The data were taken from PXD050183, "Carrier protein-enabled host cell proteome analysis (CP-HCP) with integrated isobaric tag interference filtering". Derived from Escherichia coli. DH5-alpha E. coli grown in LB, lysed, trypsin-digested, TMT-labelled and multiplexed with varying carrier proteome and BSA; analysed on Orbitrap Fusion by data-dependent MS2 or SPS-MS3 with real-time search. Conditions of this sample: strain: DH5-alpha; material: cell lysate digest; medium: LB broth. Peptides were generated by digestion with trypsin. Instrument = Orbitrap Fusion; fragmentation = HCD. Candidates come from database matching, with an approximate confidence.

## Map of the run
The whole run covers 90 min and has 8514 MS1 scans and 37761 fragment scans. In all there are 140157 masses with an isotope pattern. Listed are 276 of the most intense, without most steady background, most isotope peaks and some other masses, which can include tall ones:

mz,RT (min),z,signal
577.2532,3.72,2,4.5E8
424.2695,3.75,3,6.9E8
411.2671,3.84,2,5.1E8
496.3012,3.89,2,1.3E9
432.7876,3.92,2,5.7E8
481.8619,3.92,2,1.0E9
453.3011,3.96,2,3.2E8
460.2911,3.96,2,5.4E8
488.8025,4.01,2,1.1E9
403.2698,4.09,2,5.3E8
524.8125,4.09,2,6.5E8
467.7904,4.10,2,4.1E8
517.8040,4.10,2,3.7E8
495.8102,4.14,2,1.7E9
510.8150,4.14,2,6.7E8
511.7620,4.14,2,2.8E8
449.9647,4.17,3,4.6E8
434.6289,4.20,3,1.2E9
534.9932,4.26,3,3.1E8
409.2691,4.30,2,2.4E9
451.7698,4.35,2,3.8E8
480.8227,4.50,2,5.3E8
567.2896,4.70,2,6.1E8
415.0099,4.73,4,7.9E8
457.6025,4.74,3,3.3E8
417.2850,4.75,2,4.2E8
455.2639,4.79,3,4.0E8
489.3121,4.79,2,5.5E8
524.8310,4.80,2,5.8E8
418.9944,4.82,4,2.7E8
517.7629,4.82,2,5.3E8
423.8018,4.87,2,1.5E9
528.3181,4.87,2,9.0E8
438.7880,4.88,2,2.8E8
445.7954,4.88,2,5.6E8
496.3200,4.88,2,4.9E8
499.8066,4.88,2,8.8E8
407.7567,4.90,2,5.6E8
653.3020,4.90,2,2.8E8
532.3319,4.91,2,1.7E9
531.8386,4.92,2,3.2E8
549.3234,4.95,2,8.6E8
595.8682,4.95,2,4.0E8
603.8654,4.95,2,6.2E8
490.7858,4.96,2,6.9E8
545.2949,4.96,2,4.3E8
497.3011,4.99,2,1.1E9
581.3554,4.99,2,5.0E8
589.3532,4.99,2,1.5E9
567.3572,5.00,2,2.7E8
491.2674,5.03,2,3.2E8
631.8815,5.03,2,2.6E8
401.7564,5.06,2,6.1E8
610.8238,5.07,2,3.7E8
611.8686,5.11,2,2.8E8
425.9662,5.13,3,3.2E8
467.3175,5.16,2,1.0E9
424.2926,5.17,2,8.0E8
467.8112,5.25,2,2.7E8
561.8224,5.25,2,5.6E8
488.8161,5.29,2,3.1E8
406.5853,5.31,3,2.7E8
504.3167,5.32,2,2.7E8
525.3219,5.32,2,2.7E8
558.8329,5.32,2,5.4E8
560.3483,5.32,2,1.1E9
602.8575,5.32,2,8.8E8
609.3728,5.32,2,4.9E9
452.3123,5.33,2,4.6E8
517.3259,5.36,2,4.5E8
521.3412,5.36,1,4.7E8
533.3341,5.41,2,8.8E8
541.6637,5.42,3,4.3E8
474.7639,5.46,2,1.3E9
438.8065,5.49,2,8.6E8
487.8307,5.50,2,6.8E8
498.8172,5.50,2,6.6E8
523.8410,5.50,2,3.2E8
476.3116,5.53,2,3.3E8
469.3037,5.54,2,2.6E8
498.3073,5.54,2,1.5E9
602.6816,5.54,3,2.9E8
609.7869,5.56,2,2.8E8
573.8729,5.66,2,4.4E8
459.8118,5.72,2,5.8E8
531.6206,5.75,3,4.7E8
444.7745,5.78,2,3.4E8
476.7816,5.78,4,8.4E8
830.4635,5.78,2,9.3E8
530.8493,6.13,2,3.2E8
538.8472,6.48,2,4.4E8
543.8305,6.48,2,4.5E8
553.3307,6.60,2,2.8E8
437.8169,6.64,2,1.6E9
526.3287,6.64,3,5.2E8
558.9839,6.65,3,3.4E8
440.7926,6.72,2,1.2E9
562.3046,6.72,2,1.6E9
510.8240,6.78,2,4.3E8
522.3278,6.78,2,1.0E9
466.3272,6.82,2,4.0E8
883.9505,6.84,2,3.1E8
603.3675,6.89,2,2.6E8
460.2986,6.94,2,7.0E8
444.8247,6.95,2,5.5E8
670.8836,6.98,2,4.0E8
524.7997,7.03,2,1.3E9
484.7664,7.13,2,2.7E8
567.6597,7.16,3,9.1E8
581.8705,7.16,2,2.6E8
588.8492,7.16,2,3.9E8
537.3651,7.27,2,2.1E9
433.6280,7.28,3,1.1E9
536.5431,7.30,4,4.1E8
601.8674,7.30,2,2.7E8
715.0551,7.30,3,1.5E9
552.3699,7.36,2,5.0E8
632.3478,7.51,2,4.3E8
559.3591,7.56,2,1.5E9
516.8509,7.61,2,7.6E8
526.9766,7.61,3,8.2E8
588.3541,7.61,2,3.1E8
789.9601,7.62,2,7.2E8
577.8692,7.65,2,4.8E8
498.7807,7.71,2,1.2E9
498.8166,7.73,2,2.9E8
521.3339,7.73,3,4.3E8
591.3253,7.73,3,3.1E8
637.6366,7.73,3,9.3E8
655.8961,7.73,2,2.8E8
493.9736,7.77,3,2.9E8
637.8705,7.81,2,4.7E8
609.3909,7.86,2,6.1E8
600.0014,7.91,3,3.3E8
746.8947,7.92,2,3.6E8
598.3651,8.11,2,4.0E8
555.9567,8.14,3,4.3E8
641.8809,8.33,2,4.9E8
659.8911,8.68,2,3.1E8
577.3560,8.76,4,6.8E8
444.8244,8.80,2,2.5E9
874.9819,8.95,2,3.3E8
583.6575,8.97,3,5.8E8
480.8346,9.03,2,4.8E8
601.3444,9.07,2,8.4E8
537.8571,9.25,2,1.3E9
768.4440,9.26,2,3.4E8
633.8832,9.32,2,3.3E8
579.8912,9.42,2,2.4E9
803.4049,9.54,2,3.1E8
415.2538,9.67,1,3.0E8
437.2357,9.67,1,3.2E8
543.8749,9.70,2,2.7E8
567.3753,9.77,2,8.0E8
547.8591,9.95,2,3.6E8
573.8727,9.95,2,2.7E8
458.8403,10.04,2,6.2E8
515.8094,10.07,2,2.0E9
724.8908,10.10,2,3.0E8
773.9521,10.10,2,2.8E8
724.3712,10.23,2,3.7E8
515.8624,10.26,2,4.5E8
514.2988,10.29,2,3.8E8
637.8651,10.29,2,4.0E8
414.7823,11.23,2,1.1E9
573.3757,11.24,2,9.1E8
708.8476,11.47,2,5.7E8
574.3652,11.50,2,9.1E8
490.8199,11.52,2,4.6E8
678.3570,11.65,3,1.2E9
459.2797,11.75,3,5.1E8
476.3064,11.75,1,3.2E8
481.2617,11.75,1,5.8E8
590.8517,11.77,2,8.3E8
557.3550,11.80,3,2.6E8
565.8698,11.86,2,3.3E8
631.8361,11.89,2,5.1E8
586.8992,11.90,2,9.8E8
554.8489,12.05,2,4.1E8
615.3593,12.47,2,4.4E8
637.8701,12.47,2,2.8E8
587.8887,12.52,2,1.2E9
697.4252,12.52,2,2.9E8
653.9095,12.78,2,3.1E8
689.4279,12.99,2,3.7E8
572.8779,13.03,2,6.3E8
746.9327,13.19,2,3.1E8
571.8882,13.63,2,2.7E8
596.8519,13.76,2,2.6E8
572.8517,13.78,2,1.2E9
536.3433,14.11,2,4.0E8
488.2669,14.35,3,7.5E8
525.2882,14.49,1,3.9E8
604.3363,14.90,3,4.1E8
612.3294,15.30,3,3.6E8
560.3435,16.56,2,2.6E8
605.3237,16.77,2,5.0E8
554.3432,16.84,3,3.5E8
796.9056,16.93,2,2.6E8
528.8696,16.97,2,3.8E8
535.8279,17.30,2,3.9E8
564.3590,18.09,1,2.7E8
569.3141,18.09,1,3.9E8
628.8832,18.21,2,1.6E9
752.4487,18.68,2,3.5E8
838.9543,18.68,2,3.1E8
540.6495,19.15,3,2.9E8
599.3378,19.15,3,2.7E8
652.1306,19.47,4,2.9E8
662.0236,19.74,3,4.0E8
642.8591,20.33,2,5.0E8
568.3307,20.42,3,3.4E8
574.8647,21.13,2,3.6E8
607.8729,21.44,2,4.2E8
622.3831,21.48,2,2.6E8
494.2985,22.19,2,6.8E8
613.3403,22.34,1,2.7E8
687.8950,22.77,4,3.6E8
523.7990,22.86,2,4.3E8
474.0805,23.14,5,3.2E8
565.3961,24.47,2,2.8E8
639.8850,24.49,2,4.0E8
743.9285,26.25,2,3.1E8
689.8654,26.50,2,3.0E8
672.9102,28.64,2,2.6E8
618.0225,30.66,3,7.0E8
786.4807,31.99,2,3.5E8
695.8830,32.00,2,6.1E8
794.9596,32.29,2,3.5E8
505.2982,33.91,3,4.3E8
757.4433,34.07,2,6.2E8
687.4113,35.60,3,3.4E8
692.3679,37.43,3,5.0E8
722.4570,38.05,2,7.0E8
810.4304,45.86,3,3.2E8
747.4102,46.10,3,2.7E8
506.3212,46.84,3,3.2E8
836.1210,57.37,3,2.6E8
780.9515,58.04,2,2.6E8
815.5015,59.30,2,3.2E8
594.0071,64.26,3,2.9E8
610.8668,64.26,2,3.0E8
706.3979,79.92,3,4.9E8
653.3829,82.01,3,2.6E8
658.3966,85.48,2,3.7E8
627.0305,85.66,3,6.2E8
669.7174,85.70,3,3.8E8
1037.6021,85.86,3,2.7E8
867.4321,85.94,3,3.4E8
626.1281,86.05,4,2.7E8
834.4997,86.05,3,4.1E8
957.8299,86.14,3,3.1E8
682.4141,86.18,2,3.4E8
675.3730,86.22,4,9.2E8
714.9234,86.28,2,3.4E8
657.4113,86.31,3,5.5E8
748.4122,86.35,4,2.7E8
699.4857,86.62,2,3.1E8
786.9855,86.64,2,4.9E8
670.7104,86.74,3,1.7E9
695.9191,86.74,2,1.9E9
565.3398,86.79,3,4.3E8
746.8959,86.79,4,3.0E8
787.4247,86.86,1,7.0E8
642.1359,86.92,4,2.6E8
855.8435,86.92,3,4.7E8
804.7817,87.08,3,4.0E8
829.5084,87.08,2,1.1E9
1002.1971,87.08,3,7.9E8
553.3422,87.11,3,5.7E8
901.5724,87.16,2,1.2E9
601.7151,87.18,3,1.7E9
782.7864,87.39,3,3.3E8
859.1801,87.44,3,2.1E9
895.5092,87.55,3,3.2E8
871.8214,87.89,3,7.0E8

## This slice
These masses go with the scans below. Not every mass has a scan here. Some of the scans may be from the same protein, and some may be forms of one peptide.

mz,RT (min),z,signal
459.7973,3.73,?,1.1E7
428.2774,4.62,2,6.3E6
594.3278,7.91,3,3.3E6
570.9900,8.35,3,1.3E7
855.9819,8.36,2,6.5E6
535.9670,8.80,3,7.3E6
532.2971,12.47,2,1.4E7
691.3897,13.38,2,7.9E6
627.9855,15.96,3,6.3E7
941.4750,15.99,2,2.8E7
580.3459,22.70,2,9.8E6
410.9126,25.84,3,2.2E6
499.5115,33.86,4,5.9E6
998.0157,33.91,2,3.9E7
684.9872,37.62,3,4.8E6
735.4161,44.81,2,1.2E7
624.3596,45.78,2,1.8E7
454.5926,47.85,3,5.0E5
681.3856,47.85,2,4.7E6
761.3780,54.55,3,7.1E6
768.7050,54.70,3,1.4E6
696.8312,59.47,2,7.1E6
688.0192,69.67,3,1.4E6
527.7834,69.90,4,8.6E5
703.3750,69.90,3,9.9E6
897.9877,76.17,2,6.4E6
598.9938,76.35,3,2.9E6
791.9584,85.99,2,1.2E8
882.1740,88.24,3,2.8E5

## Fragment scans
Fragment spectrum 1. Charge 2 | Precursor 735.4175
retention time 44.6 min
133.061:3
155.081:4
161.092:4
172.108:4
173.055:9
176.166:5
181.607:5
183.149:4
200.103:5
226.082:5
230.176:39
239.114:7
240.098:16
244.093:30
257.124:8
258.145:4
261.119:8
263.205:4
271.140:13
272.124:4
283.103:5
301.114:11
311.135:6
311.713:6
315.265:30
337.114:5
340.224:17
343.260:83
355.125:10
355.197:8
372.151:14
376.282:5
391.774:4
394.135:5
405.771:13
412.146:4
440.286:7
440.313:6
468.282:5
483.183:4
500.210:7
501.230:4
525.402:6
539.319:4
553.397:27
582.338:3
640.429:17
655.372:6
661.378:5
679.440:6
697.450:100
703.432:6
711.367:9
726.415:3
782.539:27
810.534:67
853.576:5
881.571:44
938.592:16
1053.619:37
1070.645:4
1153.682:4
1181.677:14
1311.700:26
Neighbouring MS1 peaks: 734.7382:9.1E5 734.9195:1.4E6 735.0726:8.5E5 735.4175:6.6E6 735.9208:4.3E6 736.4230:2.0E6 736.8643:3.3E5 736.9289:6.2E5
Call: [TMT6plex]-IPISGIAGDQQAA (confidence 0.99)
From: Glycerol kinase (glpK, P0A6F4)
Marked peaks: [(161.092, "y2"), (172.108, "int QA-CO"), (173.055, "int GD"), (200.103, "int QA"), (244.093, "int DQ"), (257.124, "int QQ"), (258.145, "int ISG"), (271.140, "y3-H2O"), (272.124, "y3-NH3"), (301.114, "int GDQ"), (315.265, "a1"), (343.260, "b1"), (355.197, "int PISG"), (372.151, "int DQQ"), (440.313, "b2"), (468.282, "int PISGI"), (525.402, "a3"), (539.319, "int PISGIA"), (553.397, "b3"), (640.429, "b4"), (679.440, "b5-H2O"), (697.450, "b5"), (726.415, "precursor-H2O²⁺"), (782.539, "a6"), (810.534, "b6"), (853.576, "a7"), (881.571, "b7"), (938.592, "b8"), (1053.619, "b9"), (1153.682, "a10"), (1181.677, "b10")]

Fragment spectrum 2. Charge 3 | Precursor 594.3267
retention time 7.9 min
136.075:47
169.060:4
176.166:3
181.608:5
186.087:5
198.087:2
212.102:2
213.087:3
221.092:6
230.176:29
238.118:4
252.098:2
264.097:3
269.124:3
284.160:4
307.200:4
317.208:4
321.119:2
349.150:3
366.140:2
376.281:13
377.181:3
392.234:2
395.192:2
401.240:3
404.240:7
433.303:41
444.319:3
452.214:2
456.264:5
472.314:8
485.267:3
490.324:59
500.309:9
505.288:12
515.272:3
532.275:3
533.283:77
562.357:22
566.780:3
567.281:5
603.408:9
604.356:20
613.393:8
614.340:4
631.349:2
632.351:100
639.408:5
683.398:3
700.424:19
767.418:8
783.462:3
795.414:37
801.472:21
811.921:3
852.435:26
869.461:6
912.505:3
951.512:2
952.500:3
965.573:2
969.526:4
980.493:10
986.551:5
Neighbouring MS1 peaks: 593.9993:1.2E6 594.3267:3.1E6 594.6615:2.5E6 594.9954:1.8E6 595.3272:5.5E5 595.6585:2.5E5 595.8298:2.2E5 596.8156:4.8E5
Call: [TMT6plex]-SSEVYGQTN[Ammonia-loss]IGGK[TMT6plex] (confidence 0.75)
From: Glycerol kinase (glpK, P0A6F4), if the peptide is right
Marked peaks: [(136.075, "imm(Y)"), (186.087, "int GQ"), (221.092, "int YG"), (317.208, "b1"), (376.281, "y1"), (392.234, "y6-H2O²⁺"), (401.240, "y6²⁺"), (404.240, "b2"), (433.303, "y2"), (456.264, "y7-H2O²⁺"), (472.314, "y3-H2O"), (485.267, "y8-NH3²⁺"), (490.324, "y3"), (505.288, "a3"), (515.272, "b3-H2O"), (533.283, "b3"), (603.408, "y4"), (604.356, "a4"), (614.340, "b4-H2O"), (632.351, "b4"), (683.398, "y5-NH3"), (700.424, "y5"), (767.418, "a5"), (783.462, "y6-H2O"), (795.414, "b5"), (801.472, "y6"), (852.435, "b6"), (912.505, "y7-NH3"), (952.500, "a7"), (969.526, "y8-NH3"), (980.493, "b7"), (986.551, "y8")]

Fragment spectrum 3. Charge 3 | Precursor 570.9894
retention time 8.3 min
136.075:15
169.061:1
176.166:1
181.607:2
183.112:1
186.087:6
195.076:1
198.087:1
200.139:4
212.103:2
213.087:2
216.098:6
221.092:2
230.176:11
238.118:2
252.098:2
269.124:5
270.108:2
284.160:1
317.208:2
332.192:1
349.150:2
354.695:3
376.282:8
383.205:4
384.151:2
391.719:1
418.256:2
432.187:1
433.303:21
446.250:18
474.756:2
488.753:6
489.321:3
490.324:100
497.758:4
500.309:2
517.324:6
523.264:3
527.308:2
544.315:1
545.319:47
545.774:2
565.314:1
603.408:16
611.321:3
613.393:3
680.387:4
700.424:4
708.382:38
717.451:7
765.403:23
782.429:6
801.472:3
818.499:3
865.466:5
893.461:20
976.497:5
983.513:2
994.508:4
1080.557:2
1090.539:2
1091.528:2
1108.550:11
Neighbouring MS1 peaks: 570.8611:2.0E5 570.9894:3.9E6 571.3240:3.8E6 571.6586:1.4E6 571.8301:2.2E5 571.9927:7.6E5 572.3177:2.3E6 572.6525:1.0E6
Call: [TMT6plex]-SEVYGQTNIGGK[TMT6plex] (confidence 0.99)
From: Glycerol kinase (glpK, P0A6F4)
Marked peaks: [(136.075, "imm(Y)"), (186.087, "int GQ"), (198.087, "int TN-H2O"), (216.098, "int TN"), (221.092, "int YG"), (317.208, "b1"), (376.282, "y1"), (418.256, "a2"), (433.303, "y2"), (446.250, "b2"), (490.324, "y3"), (517.324, "a3"), (527.308, "b3-H2O"), (545.319, "b3"), (565.314, "precursor-NH3³⁺"), (603.408, "y4"), (680.387, "a4"), (700.424, "y5-NH3"), (708.382, "b4"), (717.451, "y5"), (765.403, "b5"), (801.472, "y6-NH3"), (818.499, "y6"), (865.466, "a6"), (893.461, "b6"), (976.497, "b7-H2O"), (994.508, "b7"), (1080.557, "a8"), (1090.539, "b8-H2O"), (1091.528, "b8-NH3"), (1108.550, "b8")]

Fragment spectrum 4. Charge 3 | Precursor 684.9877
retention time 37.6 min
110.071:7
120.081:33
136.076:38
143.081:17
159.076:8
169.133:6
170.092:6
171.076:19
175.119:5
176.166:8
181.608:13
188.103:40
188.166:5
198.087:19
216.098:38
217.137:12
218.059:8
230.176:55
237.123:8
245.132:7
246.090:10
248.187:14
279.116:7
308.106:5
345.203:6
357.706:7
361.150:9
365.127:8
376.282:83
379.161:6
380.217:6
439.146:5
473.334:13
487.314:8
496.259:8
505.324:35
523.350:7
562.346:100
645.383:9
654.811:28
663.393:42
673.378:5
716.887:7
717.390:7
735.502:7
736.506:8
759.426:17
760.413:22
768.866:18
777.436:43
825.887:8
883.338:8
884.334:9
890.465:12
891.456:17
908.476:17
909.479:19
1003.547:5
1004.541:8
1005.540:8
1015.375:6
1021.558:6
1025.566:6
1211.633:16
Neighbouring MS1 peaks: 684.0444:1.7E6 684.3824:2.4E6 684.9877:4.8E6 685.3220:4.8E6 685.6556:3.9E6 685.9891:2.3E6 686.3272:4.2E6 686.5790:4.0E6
Call: NTYGTGC[Carbamidomethyl]FMLMNTGEK[TMT6plex] (confidence 0.99)
From: Glycerol kinase (glpK, P0A6F4)
Marked peaks: [(120.081, "imm(F)"), (136.076, "imm(Y)"), (159.076, "int GT"), (188.103, "a2"), (198.087, "b2-H2O"), (216.098, "b2"), (217.137, "int ML-CO"), (218.059, "int GC[Carbamidomethyl]"), (245.132, "int ML"), (246.090, "int MN"), (279.116, "int FM"), (308.106, "int C[Carbamidomethyl]F"), (361.150, "b3-H2O"), (365.127, "int GC[Carbamidomethyl]F"), (376.282, "y1"), (379.161, "b3"), (380.217, "y5-H2O²⁺"), (439.146, "int C[Carbamidomethyl]FM"), (487.314, "y2-H2O"), (505.324, "y2"), (562.346, "y3"), (645.383, "y4-H2O"), (663.393, "y4"), (759.426, "y5-H2O"), (760.413, "y5-NH3"), (777.436, "y5"), (883.338, "b8-H2O"), (884.334, "b8-NH3"), (890.465, "y6-H2O"), (891.456, "y6-NH3"), (908.476, "y6"), (909.479, "y6 13C"), (1003.547, "y7-H2O"), (1004.541, "y7-NH3"), (1005.540, "y7-NH3 13C"), (1015.375, "b9-NH3"), (1021.558, "y7")]

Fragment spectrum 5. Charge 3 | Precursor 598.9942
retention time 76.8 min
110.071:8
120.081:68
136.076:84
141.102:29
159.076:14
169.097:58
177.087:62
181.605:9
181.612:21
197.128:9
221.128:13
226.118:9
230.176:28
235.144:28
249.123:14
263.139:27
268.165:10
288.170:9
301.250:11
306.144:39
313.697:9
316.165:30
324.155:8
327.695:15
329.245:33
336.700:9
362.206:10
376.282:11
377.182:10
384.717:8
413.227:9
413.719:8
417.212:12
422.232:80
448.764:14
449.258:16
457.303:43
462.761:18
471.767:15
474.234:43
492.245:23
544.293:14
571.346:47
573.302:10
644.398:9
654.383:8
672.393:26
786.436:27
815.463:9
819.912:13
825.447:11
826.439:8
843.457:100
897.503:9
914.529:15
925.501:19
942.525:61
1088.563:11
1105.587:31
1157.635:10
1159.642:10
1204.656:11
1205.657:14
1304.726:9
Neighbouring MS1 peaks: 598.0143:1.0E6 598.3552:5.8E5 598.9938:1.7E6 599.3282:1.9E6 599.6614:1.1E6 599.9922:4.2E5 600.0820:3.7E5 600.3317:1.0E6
Call: [TMT6plex]-VQNTNGVYVVPAFTG (confidence 0.99)
From: Glycerol kinase (glpK, P0A6F4)
Marked peaks: [(120.081, "imm(F)"), (136.076, "imm(Y)"), (141.102, "int PA-CO"), (159.076, "y2-H2O"), (169.097, "int PA"), (177.087, "y2"), (197.128, "int VP"), (221.128, "int FT-CO"), (235.144, "int VY-CO"), (249.123, "int FT"), (263.139, "int VY"), (268.165, "int VPA"), (301.250, "a1"), (306.144, "y3-H2O"), (316.165, "int PAF"), (324.155, "y3"), (329.245, "b1"), (362.206, "int VYV"), (377.182, "y4-H2O"), (417.212, "int PAFT"), (457.303, "b2"), (474.234, "y5-H2O"), (492.245, "y5"), (571.346, "b3"), (573.302, "y6-H2O"), (644.398, "a4"), (654.383, "b4-H2O"), (672.393, "b4"), (786.436, "b5"), (815.463, "a6"), (825.447, "b6-H2O"), (826.439, "b6-NH3"), (843.457, "b6"), (914.529, "a7"), (925.501, "b7-NH3"), (942.525, "b7"), (1088.563, "b8-NH3"), (1105.587, "b8"), (1204.656, "b9"), (1205.657, "b9 13C")]

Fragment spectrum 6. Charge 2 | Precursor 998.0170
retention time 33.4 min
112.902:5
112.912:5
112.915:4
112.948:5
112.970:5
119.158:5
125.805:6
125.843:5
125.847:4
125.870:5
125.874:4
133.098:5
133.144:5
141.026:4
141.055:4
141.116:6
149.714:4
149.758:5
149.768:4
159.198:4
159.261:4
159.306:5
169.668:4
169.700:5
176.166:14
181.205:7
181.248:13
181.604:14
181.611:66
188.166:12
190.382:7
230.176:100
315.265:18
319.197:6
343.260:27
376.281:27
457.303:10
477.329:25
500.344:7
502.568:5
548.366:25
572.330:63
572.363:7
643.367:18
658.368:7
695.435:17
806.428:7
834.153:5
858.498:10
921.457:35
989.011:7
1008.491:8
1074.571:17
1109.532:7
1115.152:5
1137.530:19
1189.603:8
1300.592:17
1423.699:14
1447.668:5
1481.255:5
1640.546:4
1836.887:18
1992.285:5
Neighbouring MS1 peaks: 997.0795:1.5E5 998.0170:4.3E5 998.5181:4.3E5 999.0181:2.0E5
Call: [TMT6plex]-INDAYDSEYFATK[TMT6plex] (confidence 0.99)
From: Glycerol kinase (glpK, P0A6F4)
Marked peaks: [(315.265, "a1"), (343.260, "b1"), (376.281, "y1"), (457.303, "b2"), (477.329, "y2"), (548.366, "y3"), (572.330, "b3"), (643.367, "b4"), (695.435, "y4"), (806.428, "b5"), (858.498, "y5"), (921.457, "b6"), (989.011, "precursor-H2O²⁺"), (1008.491, "b7"), (1074.571, "y7"), (1137.530, "b8"), (1189.603, "y8"), (1300.592, "b9"), (1423.699, "y10"), (1447.668, "b10")]

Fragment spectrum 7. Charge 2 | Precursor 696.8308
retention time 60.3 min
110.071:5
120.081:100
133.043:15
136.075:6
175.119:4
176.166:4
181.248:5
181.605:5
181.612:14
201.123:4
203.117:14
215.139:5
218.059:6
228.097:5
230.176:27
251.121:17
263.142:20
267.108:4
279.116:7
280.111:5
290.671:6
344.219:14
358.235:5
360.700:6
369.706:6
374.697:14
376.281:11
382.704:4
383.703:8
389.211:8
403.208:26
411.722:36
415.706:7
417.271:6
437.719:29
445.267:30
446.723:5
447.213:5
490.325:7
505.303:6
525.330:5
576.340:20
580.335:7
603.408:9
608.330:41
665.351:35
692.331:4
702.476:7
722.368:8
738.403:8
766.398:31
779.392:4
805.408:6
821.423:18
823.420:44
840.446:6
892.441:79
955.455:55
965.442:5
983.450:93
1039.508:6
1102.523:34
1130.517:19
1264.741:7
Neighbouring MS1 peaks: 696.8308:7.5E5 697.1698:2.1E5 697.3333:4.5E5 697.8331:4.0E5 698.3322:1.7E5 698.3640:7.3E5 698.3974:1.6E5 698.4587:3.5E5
Call: [TMT6plex]-NTYGTGC[Carbamidomethyl]FML (confidence 0.99)
From: Glycerol kinase (glpK, P0A6F4)
Marked peaks: [(120.081, "imm(F)"), (133.043, "imm(C(cam))"), (136.075, "imm(Y)"), (218.059, "int GC[Carbamidomethyl]"), (251.121, "int FM-CO"), (263.142, "y2"), (279.116, "int FM"), (344.219, "b1"), (417.271, "a2"), (445.267, "b2"), (580.335, "a3"), (608.330, "b3"), (665.351, "b4"), (738.403, "a5"), (766.398, "b5"), (805.408, "b6-H2O"), (823.420, "b6"), (955.455, "a7"), (965.442, "b7-H2O"), (983.450, "b7"), (1102.523, "a8"), (1130.517, "b8")]

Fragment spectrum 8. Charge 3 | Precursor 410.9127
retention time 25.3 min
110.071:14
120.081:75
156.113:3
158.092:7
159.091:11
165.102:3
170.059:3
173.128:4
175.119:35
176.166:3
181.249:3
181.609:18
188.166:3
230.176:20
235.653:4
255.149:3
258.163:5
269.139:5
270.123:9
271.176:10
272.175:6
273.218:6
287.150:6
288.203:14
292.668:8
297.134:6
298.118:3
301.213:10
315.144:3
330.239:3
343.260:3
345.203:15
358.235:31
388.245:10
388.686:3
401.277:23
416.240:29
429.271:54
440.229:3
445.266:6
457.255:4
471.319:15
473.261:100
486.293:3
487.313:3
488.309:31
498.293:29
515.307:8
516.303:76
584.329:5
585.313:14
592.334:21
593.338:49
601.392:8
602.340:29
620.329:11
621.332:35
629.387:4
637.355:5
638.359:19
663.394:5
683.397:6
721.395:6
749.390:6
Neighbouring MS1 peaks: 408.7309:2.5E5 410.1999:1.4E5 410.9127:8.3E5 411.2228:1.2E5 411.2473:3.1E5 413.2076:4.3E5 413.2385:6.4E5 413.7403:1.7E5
Call: [TMT6plex]-AGASIQWLR (confidence 0.99)
From: Glycerol kinase (glpK, P0A6F4)
Marked peaks: [(158.092, "y1-NH3"), (159.091, "imm(W)"), (175.119, "y1"), (271.176, "y2-NH3"), (273.218, "a1"), (288.203, "y2"), (301.213, "b1"), (330.239, "a2"), (358.235, "b2"), (401.277, "a3"), (429.271, "b3"), (457.255, "y3-NH3"), (488.309, "a4"), (498.293, "b4-H2O"), (516.303, "b4"), (585.313, "y4-NH3"), (601.392, "a5"), (602.340, "y4"), (629.387, "b5")]

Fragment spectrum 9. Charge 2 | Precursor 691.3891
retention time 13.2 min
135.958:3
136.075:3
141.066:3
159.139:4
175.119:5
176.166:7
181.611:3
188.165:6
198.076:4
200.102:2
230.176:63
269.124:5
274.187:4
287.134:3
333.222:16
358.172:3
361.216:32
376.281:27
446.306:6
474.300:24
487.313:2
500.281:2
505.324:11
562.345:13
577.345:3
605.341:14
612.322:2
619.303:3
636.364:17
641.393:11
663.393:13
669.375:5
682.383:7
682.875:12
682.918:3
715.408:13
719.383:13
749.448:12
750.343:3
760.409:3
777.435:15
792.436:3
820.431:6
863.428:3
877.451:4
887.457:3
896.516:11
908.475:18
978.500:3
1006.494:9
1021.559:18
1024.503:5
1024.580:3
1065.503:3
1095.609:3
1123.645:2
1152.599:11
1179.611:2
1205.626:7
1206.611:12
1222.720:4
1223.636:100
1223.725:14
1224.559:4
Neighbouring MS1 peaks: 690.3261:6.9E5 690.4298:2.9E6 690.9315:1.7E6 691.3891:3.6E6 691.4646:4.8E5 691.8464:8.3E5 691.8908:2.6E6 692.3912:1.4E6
Relative to scan 4, this peptide measures about 671.18 Da lighter. Shared peaks include scan 4's y1, y2, y3, y4, y5, y6 and y7.
Call: [TMT6plex]-MLMNTGEK[TMT6plex] (confidence 0.99)
From: Glycerol kinase (glpK, P0A6F4)
Marked peaks: [(333.222, "a1"), (361.216, "b1"), (376.281, "y1"), (446.306, "a2"), (474.300, "b2"), (487.313, "y2-H2O"), (505.324, "y2"), (562.345, "y3"), (577.345, "a3"), (605.341, "b3"), (663.393, "y4"), (682.383, "precursor-H2O²⁺"), (682.875, "precursor-NH3²⁺"), (719.383, "b4"), (760.409, "y5-NH3"), (777.435, "y5"), (792.436, "a5"), (820.431, "b5"), (877.451, "b6"), (908.475, "y6"), (978.500, "a7"), (1006.494, "b7"), (1021.559, "y7")]

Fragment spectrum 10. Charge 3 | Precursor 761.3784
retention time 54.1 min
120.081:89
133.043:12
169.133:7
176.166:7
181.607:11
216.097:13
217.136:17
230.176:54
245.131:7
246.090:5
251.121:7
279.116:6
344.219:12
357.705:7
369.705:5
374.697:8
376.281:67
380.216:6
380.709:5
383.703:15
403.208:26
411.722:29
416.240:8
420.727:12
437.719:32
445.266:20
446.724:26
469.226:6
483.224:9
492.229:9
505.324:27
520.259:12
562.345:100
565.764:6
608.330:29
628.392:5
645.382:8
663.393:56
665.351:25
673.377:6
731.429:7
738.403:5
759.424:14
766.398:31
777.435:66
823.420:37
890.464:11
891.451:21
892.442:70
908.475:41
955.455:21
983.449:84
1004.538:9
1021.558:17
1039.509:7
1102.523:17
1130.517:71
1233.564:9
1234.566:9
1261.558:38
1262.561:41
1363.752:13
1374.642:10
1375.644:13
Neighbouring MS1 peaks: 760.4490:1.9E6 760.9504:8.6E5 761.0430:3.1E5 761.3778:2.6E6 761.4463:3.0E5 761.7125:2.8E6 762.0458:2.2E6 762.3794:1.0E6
Against scan 4, this peptide measures about 229.17 Da heavier. The peaks in common include that scan's y1, y2, y3, y4, y5, y6 and y7. Moved by the same mass: scan 4's b2 to 445.266, b3 to 608.330.
Call: [TMT6plex]-NTYGTGC[Carbamidomethyl]FMLMNTGEK[TMT6plex] (confidence 0.99)
From: Glycerol kinase (glpK, P0A6F4)
Marked peaks: [(120.081, "imm(F)"), (133.043, "imm(C(cam))"), (216.097, "int NT"), (217.136, "int ML-CO"), (245.131, "int ML"), (246.090, "int MN"), (251.121, "int FM-CO"), (279.116, "int FM"), (344.219, "b1"), (376.281, "y1"), (380.216, "y5-H2O²⁺"), (380.709, "y5-NH3²⁺"), (445.266, "b2"), (505.324, "y2"), (562.345, "y3"), (608.330, "b3"), (645.382, "y4-H2O"), (663.393, "y4"), (665.351, "b4"), (738.403, "a5"), (759.424, "y5-H2O"), (766.398, "b5"), (777.435, "y5"), (823.420, "b6"), (890.464, "y6-H2O"), (891.451, "y6-NH3"), (908.475, "y6"), (955.455, "a7"), (983.449, "b7"), (1004.538, "y7-NH3"), (1021.558, "y7"), (1102.523, "a8"), (1130.517, "b8"), (1233.564, "a9"), (1234.566, "a9 13C"), (1261.558, "b9"), (1262.561, "b9 13C"), (1374.642, "b10"), (1375.644, "b10 13C")]

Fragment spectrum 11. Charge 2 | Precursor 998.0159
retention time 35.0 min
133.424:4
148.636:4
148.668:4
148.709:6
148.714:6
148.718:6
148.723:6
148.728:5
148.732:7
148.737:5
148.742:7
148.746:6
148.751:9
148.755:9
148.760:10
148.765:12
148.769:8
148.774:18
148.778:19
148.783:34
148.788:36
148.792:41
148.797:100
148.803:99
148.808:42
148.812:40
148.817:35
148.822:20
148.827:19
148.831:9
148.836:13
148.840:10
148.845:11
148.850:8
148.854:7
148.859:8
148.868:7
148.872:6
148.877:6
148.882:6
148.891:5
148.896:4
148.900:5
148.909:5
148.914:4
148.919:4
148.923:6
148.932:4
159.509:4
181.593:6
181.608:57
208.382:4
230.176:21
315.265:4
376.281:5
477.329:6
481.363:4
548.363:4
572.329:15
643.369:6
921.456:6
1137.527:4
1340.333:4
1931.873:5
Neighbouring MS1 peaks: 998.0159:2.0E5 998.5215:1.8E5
The same precursor as scan 6, but 2 min later. The peaks in common include scan 6's b3, b4, b6, b8, y1, y2 and y3.
Call: [TMT6plex]-INDAYDSEYFATK[TMT6plex] (confidence 0.80)
From: Glycerol kinase (glpK, P0A6F4), if the peptide is right
Marked peaks: [(315.265, "a1"), (376.281, "y1"), (477.329, "y2"), (548.363, "y3"), (572.329, "b3"), (643.369, "b4"), (921.456, "b6"), (1137.527, "b8")]

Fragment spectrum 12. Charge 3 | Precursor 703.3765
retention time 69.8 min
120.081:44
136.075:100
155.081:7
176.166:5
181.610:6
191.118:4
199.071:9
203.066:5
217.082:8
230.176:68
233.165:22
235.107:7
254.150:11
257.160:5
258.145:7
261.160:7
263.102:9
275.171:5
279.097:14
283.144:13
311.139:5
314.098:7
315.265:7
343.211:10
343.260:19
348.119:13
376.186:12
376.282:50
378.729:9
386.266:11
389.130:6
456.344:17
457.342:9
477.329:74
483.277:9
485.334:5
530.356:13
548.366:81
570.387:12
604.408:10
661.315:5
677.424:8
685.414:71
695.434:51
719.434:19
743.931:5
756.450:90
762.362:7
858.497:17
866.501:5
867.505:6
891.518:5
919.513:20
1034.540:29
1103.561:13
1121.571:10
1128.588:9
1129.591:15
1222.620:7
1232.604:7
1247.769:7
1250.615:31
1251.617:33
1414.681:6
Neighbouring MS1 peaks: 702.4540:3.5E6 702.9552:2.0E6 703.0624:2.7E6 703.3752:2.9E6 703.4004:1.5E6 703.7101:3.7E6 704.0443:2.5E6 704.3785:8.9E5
Compared with scan 6, this peptide measures about 113.09 Da heavier. Recurring here: scan 6's b1, y1, y2, y3, y4 and y5. Shifted by that mass: that scan's b2 to 570.387 (b3 here), b3 to 685.414 (b4 here), b4 to 756.450 (b5 here), b5 to 919.513 (b6 here), b6 to 1034.540 (b7 here).
Call: [TMT6plex]-LINDAYDSEYFATK[TMT6plex] (confidence 0.99)
From: Glycerol kinase (glpK, P0A6F4)
Marked peaks: [(120.081, "imm(F)"), (136.075, "imm(Y)"), (199.071, "int SE-H2O"), (203.066, "int DS"), (217.082, "int SE"), (235.107, "int AY"), (279.097, "int YD"), (283.144, "int YF-CO"), (311.139, "int YF"), (315.265, "a1"), (343.260, "b1"), (376.282, "y1"), (456.344, "b2"), (477.329, "y2"), (530.356, "y3-H2O"), (548.366, "y3"), (570.387, "b3"), (677.424, "y4-H2O"), (685.414, "b4"), (695.434, "y4"), (756.450, "b5"), (858.497, "y5"), (891.518, "a6"), (919.513, "b6"), (1034.540, "b7"), (1103.561, "b8-H2O"), (1121.571, "b8"), (1222.620, "a9"), (1232.604, "b9-H2O"), (1250.615, "b9"), (1251.617, "b9 13C")]

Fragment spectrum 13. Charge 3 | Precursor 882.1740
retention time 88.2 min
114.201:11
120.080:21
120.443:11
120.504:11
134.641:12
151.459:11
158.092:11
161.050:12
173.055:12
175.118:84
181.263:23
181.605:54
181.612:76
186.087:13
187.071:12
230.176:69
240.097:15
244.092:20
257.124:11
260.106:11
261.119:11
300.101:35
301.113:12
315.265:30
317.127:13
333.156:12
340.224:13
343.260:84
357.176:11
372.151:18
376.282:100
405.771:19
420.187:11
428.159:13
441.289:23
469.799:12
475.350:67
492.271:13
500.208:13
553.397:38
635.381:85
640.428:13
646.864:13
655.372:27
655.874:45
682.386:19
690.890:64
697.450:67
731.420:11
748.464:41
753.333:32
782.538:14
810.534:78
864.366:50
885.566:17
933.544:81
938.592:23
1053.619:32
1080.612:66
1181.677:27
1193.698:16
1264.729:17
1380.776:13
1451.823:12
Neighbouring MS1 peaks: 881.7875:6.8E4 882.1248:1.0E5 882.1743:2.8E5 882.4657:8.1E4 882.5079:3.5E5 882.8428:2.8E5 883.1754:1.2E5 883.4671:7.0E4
Against scan 1, the neutral mass is about 1174.68 Da heavier. Shared peaks include that scan's b1, b3, b4, b5, b6, b8, b9 and b10.
Call: [TMT6plex]-IPISGIAGDQQAALFGQLC[Carbamidomethyl]VK[TMT6plex] (confidence 0.99)
From: Glycerol kinase (glpK, P0A6F4)
Marked peaks: [(120.080, "imm(F)"), (158.092, "int GQ-CO"), (173.055, "int GD"), (186.087, "int GQ"), (244.092, "int DQ"), (257.124, "int QQ"), (260.106, "int C[Carbamidomethyl]V"), (315.265, "a1"), (333.156, "int FGQ"), (343.260, "b1"), (376.282, "y1"), (475.350, "y2"), (553.397, "b3"), (635.381, "y3"), (640.428, "b4"), (697.450, "b5"), (748.464, "y4"), (782.538, "a6"), (810.534, "b6"), (933.544, "y6"), (938.592, "b8"), (1053.619, "b9"), (1080.612, "y7"), (1181.677, "b10"), (1193.698, "y8"), (1264.729, "y9"), (1380.776, "b12"), (1451.823, "b13")]

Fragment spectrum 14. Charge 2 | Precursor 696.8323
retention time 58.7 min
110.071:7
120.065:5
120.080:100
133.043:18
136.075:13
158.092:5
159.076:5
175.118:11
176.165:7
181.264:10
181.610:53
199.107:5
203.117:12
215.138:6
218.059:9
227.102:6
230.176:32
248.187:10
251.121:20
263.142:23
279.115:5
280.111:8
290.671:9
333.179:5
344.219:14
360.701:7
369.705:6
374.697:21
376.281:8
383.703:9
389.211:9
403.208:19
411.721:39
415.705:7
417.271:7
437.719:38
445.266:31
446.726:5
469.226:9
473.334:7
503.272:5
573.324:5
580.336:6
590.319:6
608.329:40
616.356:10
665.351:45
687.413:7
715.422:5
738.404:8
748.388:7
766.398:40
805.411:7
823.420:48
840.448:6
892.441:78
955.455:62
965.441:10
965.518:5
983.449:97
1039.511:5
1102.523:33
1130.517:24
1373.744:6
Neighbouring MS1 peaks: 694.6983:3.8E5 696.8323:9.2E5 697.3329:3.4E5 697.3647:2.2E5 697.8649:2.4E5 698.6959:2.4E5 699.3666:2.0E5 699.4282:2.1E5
The same precursor as scan 7, but 2 min earlier. Recurring here: scan 7's b2, b3, b4, b5, b6, b7, b8 and y2.
Call: [TMT6plex]-NTYGTGC[Carbamidomethyl]FML (confidence 0.99)
From: Glycerol kinase (glpK, P0A6F4)
Marked peaks: [(120.080, "imm(F)"), (133.043, "imm(C(cam))"), (136.075, "imm(Y)"), (159.076, "int GT"), (218.059, "int GC[Carbamidomethyl]"), (251.121, "int FM-CO"), (263.142, "y2"), (279.115, "int FM"), (344.219, "b1"), (417.271, "a2"), (445.266, "b2"), (580.336, "a3"), (590.319, "b3-H2O"), (608.329, "b3"), (665.351, "b4"), (738.404, "a5"), (748.388, "b5-H2O"), (766.398, "b5"), (805.411, "b6-H2O"), (823.420, "b6"), (955.455, "a7"), (965.441, "b7-H2O"), (983.449, "b7"), (1102.523, "a8"), (1130.517, "b8")]

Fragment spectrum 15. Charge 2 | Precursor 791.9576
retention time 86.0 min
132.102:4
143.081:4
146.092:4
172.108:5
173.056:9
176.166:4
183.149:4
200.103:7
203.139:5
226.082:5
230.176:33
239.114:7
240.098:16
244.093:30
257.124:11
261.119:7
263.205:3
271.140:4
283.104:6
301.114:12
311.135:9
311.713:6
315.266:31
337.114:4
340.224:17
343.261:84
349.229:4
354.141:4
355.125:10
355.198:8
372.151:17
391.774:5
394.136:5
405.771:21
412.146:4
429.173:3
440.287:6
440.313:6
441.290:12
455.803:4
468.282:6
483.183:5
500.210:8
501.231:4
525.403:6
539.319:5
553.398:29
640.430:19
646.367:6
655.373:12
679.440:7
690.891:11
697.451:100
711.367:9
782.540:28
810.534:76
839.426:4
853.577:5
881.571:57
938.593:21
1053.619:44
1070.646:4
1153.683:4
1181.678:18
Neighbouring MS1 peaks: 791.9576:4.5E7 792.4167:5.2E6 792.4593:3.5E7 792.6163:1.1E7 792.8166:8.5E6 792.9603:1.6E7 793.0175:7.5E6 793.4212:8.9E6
Against scan 1, this peptide measures about 113.08 Da heavier. Recurring here: that scan's b3, b4, b5, b6, b7, b8, b9 and b10.
Call: [TMT6plex]-IPISGIAGDQQAAL (confidence 0.99)
From: Glycerol kinase (glpK, P0A6F4)
Marked peaks: [(132.102, "y1"), (143.081, "int AA"), (172.108, "int QA-CO"), (173.056, "int GD"), (200.103, "int QA"), (203.139, "y2"), (244.093, "int DQ"), (257.124, "int QQ"), (271.140, "int QAA"), (301.114, "int GDQ"), (315.266, "a1"), (343.261, "b1"), (355.198, "int PISG"), (372.151, "int DQQ"), (429.173, "int GDQQ"), (440.313, "b2"), (468.282, "int PISGI"), (525.403, "a3"), (539.319, "int PISGIA"), (553.398, "b3"), (640.430, "b4"), (679.440, "b5-H2O"), (697.451, "b5"), (782.540, "a6"), (810.534, "b6"), (853.577, "a7"), (881.571, "b7"), (938.593, "b8"), (1053.619, "b9"), (1153.683, "a10"), (1181.678, "b10")]

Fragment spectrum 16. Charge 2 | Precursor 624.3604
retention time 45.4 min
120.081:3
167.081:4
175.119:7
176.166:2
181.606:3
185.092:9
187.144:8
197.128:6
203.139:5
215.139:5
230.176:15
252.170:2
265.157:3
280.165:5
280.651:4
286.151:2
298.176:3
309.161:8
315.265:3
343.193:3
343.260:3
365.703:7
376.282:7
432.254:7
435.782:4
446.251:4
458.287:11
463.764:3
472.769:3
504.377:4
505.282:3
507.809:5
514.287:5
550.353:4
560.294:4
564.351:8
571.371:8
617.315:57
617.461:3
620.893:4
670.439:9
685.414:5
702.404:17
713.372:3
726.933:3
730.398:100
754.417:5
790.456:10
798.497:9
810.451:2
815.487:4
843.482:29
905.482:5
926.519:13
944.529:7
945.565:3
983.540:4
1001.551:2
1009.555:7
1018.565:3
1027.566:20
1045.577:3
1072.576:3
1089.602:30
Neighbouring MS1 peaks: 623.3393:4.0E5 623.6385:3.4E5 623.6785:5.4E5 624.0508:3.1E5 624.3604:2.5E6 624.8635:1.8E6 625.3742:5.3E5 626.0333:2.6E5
Call: [TMT6plex]-SENGLLTTIA (confidence 0.99)
From: Glycerol kinase (glpK, P0A6F4)
Marked peaks: [(187.144, "int LT-CO"), (197.128, "int LT-H2O"), (203.139, "y2"), (215.139, "int LT"), (446.251, "b2"), (560.294, "b3"), (617.315, "b4"), (702.404, "a5"), (713.372, "b5-NH3"), (730.398, "b5"), (815.487, "a6"), (843.482, "b6"), (926.519, "b7-H2O"), (944.529, "b7"), (1027.566, "b8-H2O"), (1045.577, "b8")]

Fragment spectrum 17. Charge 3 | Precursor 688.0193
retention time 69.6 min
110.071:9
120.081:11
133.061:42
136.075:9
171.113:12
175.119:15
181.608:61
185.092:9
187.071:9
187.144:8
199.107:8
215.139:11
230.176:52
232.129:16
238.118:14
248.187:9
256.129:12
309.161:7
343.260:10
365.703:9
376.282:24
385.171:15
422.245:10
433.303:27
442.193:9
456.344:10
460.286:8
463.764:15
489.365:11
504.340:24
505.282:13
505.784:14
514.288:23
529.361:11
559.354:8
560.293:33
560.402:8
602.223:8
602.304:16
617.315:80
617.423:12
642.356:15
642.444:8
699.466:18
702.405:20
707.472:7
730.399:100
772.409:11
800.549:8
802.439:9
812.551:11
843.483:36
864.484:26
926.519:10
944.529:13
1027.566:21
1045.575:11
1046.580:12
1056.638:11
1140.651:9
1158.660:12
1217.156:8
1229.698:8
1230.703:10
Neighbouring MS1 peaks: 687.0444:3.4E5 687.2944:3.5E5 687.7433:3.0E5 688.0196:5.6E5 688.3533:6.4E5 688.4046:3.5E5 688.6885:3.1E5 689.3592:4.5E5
Relative to scan 16, the neutral mass is about 814.33 Da heavier. Shared peaks include that scan's b3, b4, b5, b6, b7 and b8.
Call: [TMT6plex]-SENGLLTTIAC[Carbamidomethyl]GPTGEVN (confidence 0.99)
From: Glycerol kinase (glpK, P0A6F4)
Marked peaks: [(133.061, "y1"), (232.129, "y2"), (238.118, "int GPT-H2O"), (256.129, "int GPT"), (385.171, "int PTGE"), (560.293, "b3"), (617.315, "b4"), (702.405, "a5"), (730.399, "b5"), (843.483, "b6"), (926.519, "b7-H2O"), (944.529, "b7"), (1027.566, "b8-H2O"), (1045.575, "b8"), (1046.580, "b8 13C"), (1140.651, "b9-H2O"), (1158.660, "b9"), (1229.698, "b10"), (1230.703, "b10 13C")]

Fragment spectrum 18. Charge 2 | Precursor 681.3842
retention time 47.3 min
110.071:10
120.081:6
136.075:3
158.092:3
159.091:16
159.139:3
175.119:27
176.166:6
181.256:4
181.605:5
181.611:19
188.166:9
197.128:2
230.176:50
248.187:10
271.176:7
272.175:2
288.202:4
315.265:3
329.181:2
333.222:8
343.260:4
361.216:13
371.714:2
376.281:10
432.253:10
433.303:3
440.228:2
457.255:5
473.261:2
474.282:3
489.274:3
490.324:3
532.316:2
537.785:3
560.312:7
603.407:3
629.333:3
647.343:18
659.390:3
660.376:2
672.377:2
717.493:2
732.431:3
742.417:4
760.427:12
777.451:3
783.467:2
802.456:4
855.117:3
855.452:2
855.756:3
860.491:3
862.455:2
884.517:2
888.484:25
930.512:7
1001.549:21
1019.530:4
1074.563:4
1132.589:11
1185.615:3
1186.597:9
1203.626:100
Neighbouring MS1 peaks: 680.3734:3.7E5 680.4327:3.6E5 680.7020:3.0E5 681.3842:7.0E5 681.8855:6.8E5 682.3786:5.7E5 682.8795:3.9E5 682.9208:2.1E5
Against scan 8, the neutral mass is about 131.04 Da heavier. Recurring here: that scan's y1 and y2. Shifted by that mass: scan 8's b1 to 432.253 (b2 here), b2 to 489.274 (b3 here), b3 to 560.312 (b4 here), b4 to 647.343 (b5 here), b5 to 760.427 (b6 here).
Call: [TMT6plex]-MAGASIQWLR (confidence 0.99)
From: Glycerol kinase (glpK, P0A6F4)
Marked peaks: [(158.092, "y1-NH3"), (159.091, "imm(W)"), (175.119, "y1"), (271.176, "y2-NH3"), (288.202, "y2"), (329.181, "int SIQ"), (333.222, "a1"), (361.216, "b1"), (432.253, "b2"), (457.255, "y3-NH3"), (474.282, "y3"), (489.274, "b3"), (532.316, "a4"), (560.312, "b4"), (629.333, "b5-H2O"), (647.343, "b5"), (672.377, "precursor-H2O²⁺"), (732.431, "a6"), (742.417, "b6-H2O"), (760.427, "b6"), (802.456, "y6"), (860.491, "a7"), (888.484, "b7"), (930.512, "y8"), (1001.549, "y9"), (1074.563, "b8")]

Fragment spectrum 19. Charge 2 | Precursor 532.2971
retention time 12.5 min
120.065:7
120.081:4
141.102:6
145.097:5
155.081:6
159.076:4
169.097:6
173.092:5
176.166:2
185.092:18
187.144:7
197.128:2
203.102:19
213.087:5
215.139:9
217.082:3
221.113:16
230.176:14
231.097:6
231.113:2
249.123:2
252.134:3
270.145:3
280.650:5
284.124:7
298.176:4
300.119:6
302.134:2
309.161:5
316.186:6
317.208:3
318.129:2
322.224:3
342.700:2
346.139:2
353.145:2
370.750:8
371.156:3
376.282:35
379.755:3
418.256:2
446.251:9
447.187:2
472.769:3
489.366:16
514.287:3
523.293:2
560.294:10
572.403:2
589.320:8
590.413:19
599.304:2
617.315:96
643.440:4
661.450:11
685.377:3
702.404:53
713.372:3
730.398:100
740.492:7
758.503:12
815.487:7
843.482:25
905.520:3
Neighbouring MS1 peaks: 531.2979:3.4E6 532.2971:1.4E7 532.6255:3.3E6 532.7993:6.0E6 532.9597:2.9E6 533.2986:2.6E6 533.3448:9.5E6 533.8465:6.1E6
Relative to scan 16, the neutral mass is about 184.13 Da lighter. Recurring here: that scan's b2, b3, b4, b5 and b6.
Call: [TMT6plex]-SENGLLTT (confidence 0.99)
From: Glycerol kinase (glpK, P0A6F4)
Marked peaks: [(120.065, "y1"), (187.144, "int LT-CO"), (197.128, "int LT-H2O"), (203.102, "y2-H2O"), (215.139, "int LT"), (221.113, "y2"), (316.186, "y3-H2O"), (317.208, "b1"), (418.256, "a2"), (446.251, "b2"), (523.293, "precursor-H2O²⁺"), (560.294, "b3"), (589.320, "a4"), (599.304, "b4-H2O"), (617.315, "b4"), (702.404, "a5"), (713.372, "b5-NH3"), (730.398, "b5"), (815.487, "a6"), (843.482, "b6")]

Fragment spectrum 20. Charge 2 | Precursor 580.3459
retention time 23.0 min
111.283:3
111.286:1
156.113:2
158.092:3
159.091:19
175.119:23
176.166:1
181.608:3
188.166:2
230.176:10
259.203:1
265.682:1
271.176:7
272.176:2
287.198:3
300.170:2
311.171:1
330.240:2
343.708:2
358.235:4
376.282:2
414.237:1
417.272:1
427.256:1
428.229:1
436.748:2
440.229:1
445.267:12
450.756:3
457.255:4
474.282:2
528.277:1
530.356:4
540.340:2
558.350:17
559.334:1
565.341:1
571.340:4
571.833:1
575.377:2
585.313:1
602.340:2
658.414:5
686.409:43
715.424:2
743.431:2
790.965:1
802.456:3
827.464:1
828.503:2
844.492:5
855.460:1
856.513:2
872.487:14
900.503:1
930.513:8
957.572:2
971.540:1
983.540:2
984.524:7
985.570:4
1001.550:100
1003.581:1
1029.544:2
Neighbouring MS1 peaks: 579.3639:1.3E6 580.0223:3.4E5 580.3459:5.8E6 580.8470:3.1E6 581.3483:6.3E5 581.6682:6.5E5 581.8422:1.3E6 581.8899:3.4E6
Relative to scan 8, this peptide measures about 71.04 Da lighter. Recurring here: that scan's y1 and y4. Shifted by that mass: that scan's b3 to 358.235 (b2 here), b4 to 445.267 (b3 here), b5 to 558.350 (b4 here).
Call: [TMT6plex]-GASIQWLR (confidence 0.99)
From: Glycerol kinase (glpK, P0A6F4)
Marked peaks: [(158.092, "y1-NH3"), (159.091, "imm(W)"), (175.119, "y1"), (271.176, "y2-NH3"), (272.176, "int WL-CO"), (300.170, "int WL"), (330.240, "a2"), (358.235, "b2"), (417.272, "a3"), (427.256, "b3-H2O"), (428.229, "int IQW"), (445.267, "b3"), (457.255, "y3-NH3"), (474.282, "y3"), (530.356, "a4"), (540.340, "b4-H2O"), (558.350, "b4"), (571.340, "precursor-H2O²⁺"), (571.833, "precursor-NH3²⁺"), (585.313, "y4-NH3"), (602.340, "y4"), (658.414, "a5"), (686.409, "b5"), (715.424, "y5"), (802.456, "y6"), (844.492, "a6"), (855.460, "b6-NH3"), (872.487, "b6"), (957.572, "a7"), (985.570, "b7")]

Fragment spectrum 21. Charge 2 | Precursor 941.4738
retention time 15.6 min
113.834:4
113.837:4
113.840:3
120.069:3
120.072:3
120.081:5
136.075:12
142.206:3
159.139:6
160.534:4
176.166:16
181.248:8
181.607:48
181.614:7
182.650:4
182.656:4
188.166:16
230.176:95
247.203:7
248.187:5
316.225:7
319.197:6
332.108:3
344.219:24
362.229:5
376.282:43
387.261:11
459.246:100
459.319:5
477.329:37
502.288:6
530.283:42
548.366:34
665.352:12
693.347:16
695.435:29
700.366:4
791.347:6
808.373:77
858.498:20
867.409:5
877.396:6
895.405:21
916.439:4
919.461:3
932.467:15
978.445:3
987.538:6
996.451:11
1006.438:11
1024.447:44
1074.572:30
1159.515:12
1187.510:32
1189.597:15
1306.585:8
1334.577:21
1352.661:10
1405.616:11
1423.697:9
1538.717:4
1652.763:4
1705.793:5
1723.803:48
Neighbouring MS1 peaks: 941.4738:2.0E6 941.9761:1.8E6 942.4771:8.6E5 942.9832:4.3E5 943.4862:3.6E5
Against scan 6, the neutral mass is about 113.09 Da lighter. Recurring here: scan 6's y1, y2, y3, y4, y5, y7, y8 and y10. Moved by the same mass: scan 6's b2 to 344.219 (b1 here), b3 to 459.246 (b2 here), b4 to 530.283 (b3 here), b5 to 693.347 (b4 here), b6 to 808.373 (b5 here).
Call: [TMT6plex]-NDAYDSEYFATK[TMT6plex] (confidence 0.99)
From: Glycerol kinase (glpK, P0A6F4)
Marked peaks: [(120.081, "imm(F)"), (136.075, "imm(Y)"), (316.225, "a1"), (332.108, "int DSE"), (344.219, "b1"), (376.282, "y1"), (459.246, "b2"), (459.319, "y2-H2O"), (477.329, "y2"), (502.288, "a3"), (530.283, "b3"), (548.366, "y3"), (665.352, "a4"), (693.347, "b4"), (695.435, "y4"), (791.347, "b5-NH3"), (808.373, "b5"), (858.498, "y5"), (867.409, "a6"), (877.396, "b6-H2O"), (895.405, "b6"), (932.467, "precursor-H2O²⁺"), (987.538, "y6"), (996.451, "a7"), (1006.438, "b7-H2O"), (1024.447, "b7"), (1074.572, "y7"), (1159.515, "a8"), (1187.510, "b8"), (1189.597, "y8"), (1306.585, "a9"), (1334.577, "b9"), (1352.661, "y9"), (1405.616, "b10"), (1423.697, "y10"), (1538.717, "y11")]

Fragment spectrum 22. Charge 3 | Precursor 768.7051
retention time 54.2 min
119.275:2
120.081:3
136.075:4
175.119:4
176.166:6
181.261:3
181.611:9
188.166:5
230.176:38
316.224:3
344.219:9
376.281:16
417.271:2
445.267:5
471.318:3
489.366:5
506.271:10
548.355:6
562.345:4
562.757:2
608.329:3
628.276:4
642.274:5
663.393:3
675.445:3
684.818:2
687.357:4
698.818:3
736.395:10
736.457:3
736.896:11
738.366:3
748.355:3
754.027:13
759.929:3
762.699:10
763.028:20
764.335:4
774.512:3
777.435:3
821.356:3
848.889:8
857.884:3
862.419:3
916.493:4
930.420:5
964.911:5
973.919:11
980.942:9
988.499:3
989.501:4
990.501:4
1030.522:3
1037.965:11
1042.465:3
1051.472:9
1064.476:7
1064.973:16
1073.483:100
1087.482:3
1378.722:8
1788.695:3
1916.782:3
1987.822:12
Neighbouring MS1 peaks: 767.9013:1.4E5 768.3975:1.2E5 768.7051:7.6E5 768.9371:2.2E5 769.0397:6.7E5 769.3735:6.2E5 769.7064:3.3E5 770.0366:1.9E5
Call: unassigned

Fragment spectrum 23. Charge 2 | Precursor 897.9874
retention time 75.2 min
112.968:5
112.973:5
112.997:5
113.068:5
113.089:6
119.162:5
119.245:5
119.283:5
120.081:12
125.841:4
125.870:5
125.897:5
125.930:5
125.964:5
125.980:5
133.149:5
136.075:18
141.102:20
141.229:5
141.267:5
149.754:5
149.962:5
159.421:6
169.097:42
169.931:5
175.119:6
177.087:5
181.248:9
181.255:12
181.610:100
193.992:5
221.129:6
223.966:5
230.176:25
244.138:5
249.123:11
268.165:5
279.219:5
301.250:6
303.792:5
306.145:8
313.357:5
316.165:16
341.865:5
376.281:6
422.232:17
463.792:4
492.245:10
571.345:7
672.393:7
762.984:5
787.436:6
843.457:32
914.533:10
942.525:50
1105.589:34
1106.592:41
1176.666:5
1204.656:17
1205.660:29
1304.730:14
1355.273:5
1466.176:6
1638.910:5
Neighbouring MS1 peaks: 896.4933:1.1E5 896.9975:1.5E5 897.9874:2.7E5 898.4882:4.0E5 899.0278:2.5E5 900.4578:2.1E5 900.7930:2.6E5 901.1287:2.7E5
The same neutral mass as scan 5, in a different charge state, but 2 min earlier. The peaks in common include scan 5's b3, b4, b6, b7, b8, b9, y2 and y5.
Call: [TMT6plex]-VQNTNGVYVVPAFTG (confidence 0.99)
From: Glycerol kinase (glpK, P0A6F4)
Marked peaks: [(120.081, "imm(F)"), (136.075, "imm(Y)"), (177.087, "y2"), (268.165, "int VPA"), (306.145, "y3-H2O"), (316.165, "int PAF"), (492.245, "y5"), (571.345, "b3"), (672.393, "b4"), (843.457, "b6"), (914.533, "a7"), (942.525, "b7"), (1105.589, "b8"), (1106.592, "b8 13C"), (1176.666, "a9"), (1204.656, "b9")]

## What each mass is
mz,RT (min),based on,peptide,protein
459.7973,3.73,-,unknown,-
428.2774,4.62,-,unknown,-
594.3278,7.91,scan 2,[TMT6plex]-SSEVYGQTN[Ammonia-loss]IGGK[TMT6plex] (uncertain),"glpK, if the peptide is right"
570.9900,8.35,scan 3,[TMT6plex]-SEVYGQTNIGGK[TMT6plex],glpK
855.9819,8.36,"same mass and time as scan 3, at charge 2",[TMT6plex]-SEVYGQTNIGGK[TMT6plex],glpK
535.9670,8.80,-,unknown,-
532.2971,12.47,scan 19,[TMT6plex]-SENGLLTT,glpK
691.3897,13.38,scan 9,[TMT6plex]-MLMNTGEK[TMT6plex],glpK
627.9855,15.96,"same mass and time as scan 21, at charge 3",[TMT6plex]-NDAYDSEYFATK[TMT6plex],glpK
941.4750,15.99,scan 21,[TMT6plex]-NDAYDSEYFATK[TMT6plex],glpK
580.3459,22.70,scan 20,[TMT6plex]-GASIQWLR,glpK
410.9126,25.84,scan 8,[TMT6plex]-AGASIQWLR,glpK
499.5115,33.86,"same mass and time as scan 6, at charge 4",[TMT6plex]-INDAYDSEYFATK[TMT6plex],glpK
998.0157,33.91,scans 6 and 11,[TMT6plex]-INDAYDSEYFATK[TMT6plex],glpK
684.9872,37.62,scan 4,NTYGTGC[Carbamidomethyl]FMLMNTGEK[TMT6plex],glpK
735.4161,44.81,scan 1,[TMT6plex]-IPISGIAGDQQAA,glpK
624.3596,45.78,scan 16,[TMT6plex]-SENGLLTTIA,glpK
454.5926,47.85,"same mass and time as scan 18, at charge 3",[TMT6plex]-MAGASIQWLR,glpK
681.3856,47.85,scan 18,[TMT6plex]-MAGASIQWLR,glpK
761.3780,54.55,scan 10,[TMT6plex]-NTYGTGC[Carbamidomethyl]FMLMNTGEK[TMT6plex],glpK
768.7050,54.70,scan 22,unknown,-
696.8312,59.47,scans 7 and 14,[TMT6plex]-NTYGTGC[Carbamidomethyl]FML,glpK
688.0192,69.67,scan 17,[TMT6plex]-SENGLLTTIAC[Carbamidomethyl]GPTGEVN,glpK
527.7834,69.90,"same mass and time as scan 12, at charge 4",[TMT6plex]-LINDAYDSEYFATK[TMT6plex],glpK
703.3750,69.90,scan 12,[TMT6plex]-LINDAYDSEYFATK[TMT6plex],glpK
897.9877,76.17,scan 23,[TMT6plex]-VQNTNGVYVVPAFTG,glpK
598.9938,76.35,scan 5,[TMT6plex]-VQNTNGVYVVPAFTG,glpK
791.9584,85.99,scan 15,[TMT6plex]-IPISGIAGDQQAAL,glpK
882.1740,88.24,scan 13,[TMT6plex]-IPISGIAGDQQAALFGQLC[Carbamidomethyl]VK[TMT6plex],glpK

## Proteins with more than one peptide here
- Scans 1, 3, 4, 5, 6, 7, 8, 9, 10, 12, 13, 14, 15, 16, 17, 18, 19, 20, 21 and 23: 17 peptides of Glycerol kinase (glpK, P0A6F4). These scans cover residues 222-233, 238-258, 264-279, 283-300, 309-318 and 323-351 of its 502 residues. Scans 2 and 11 may belong here too.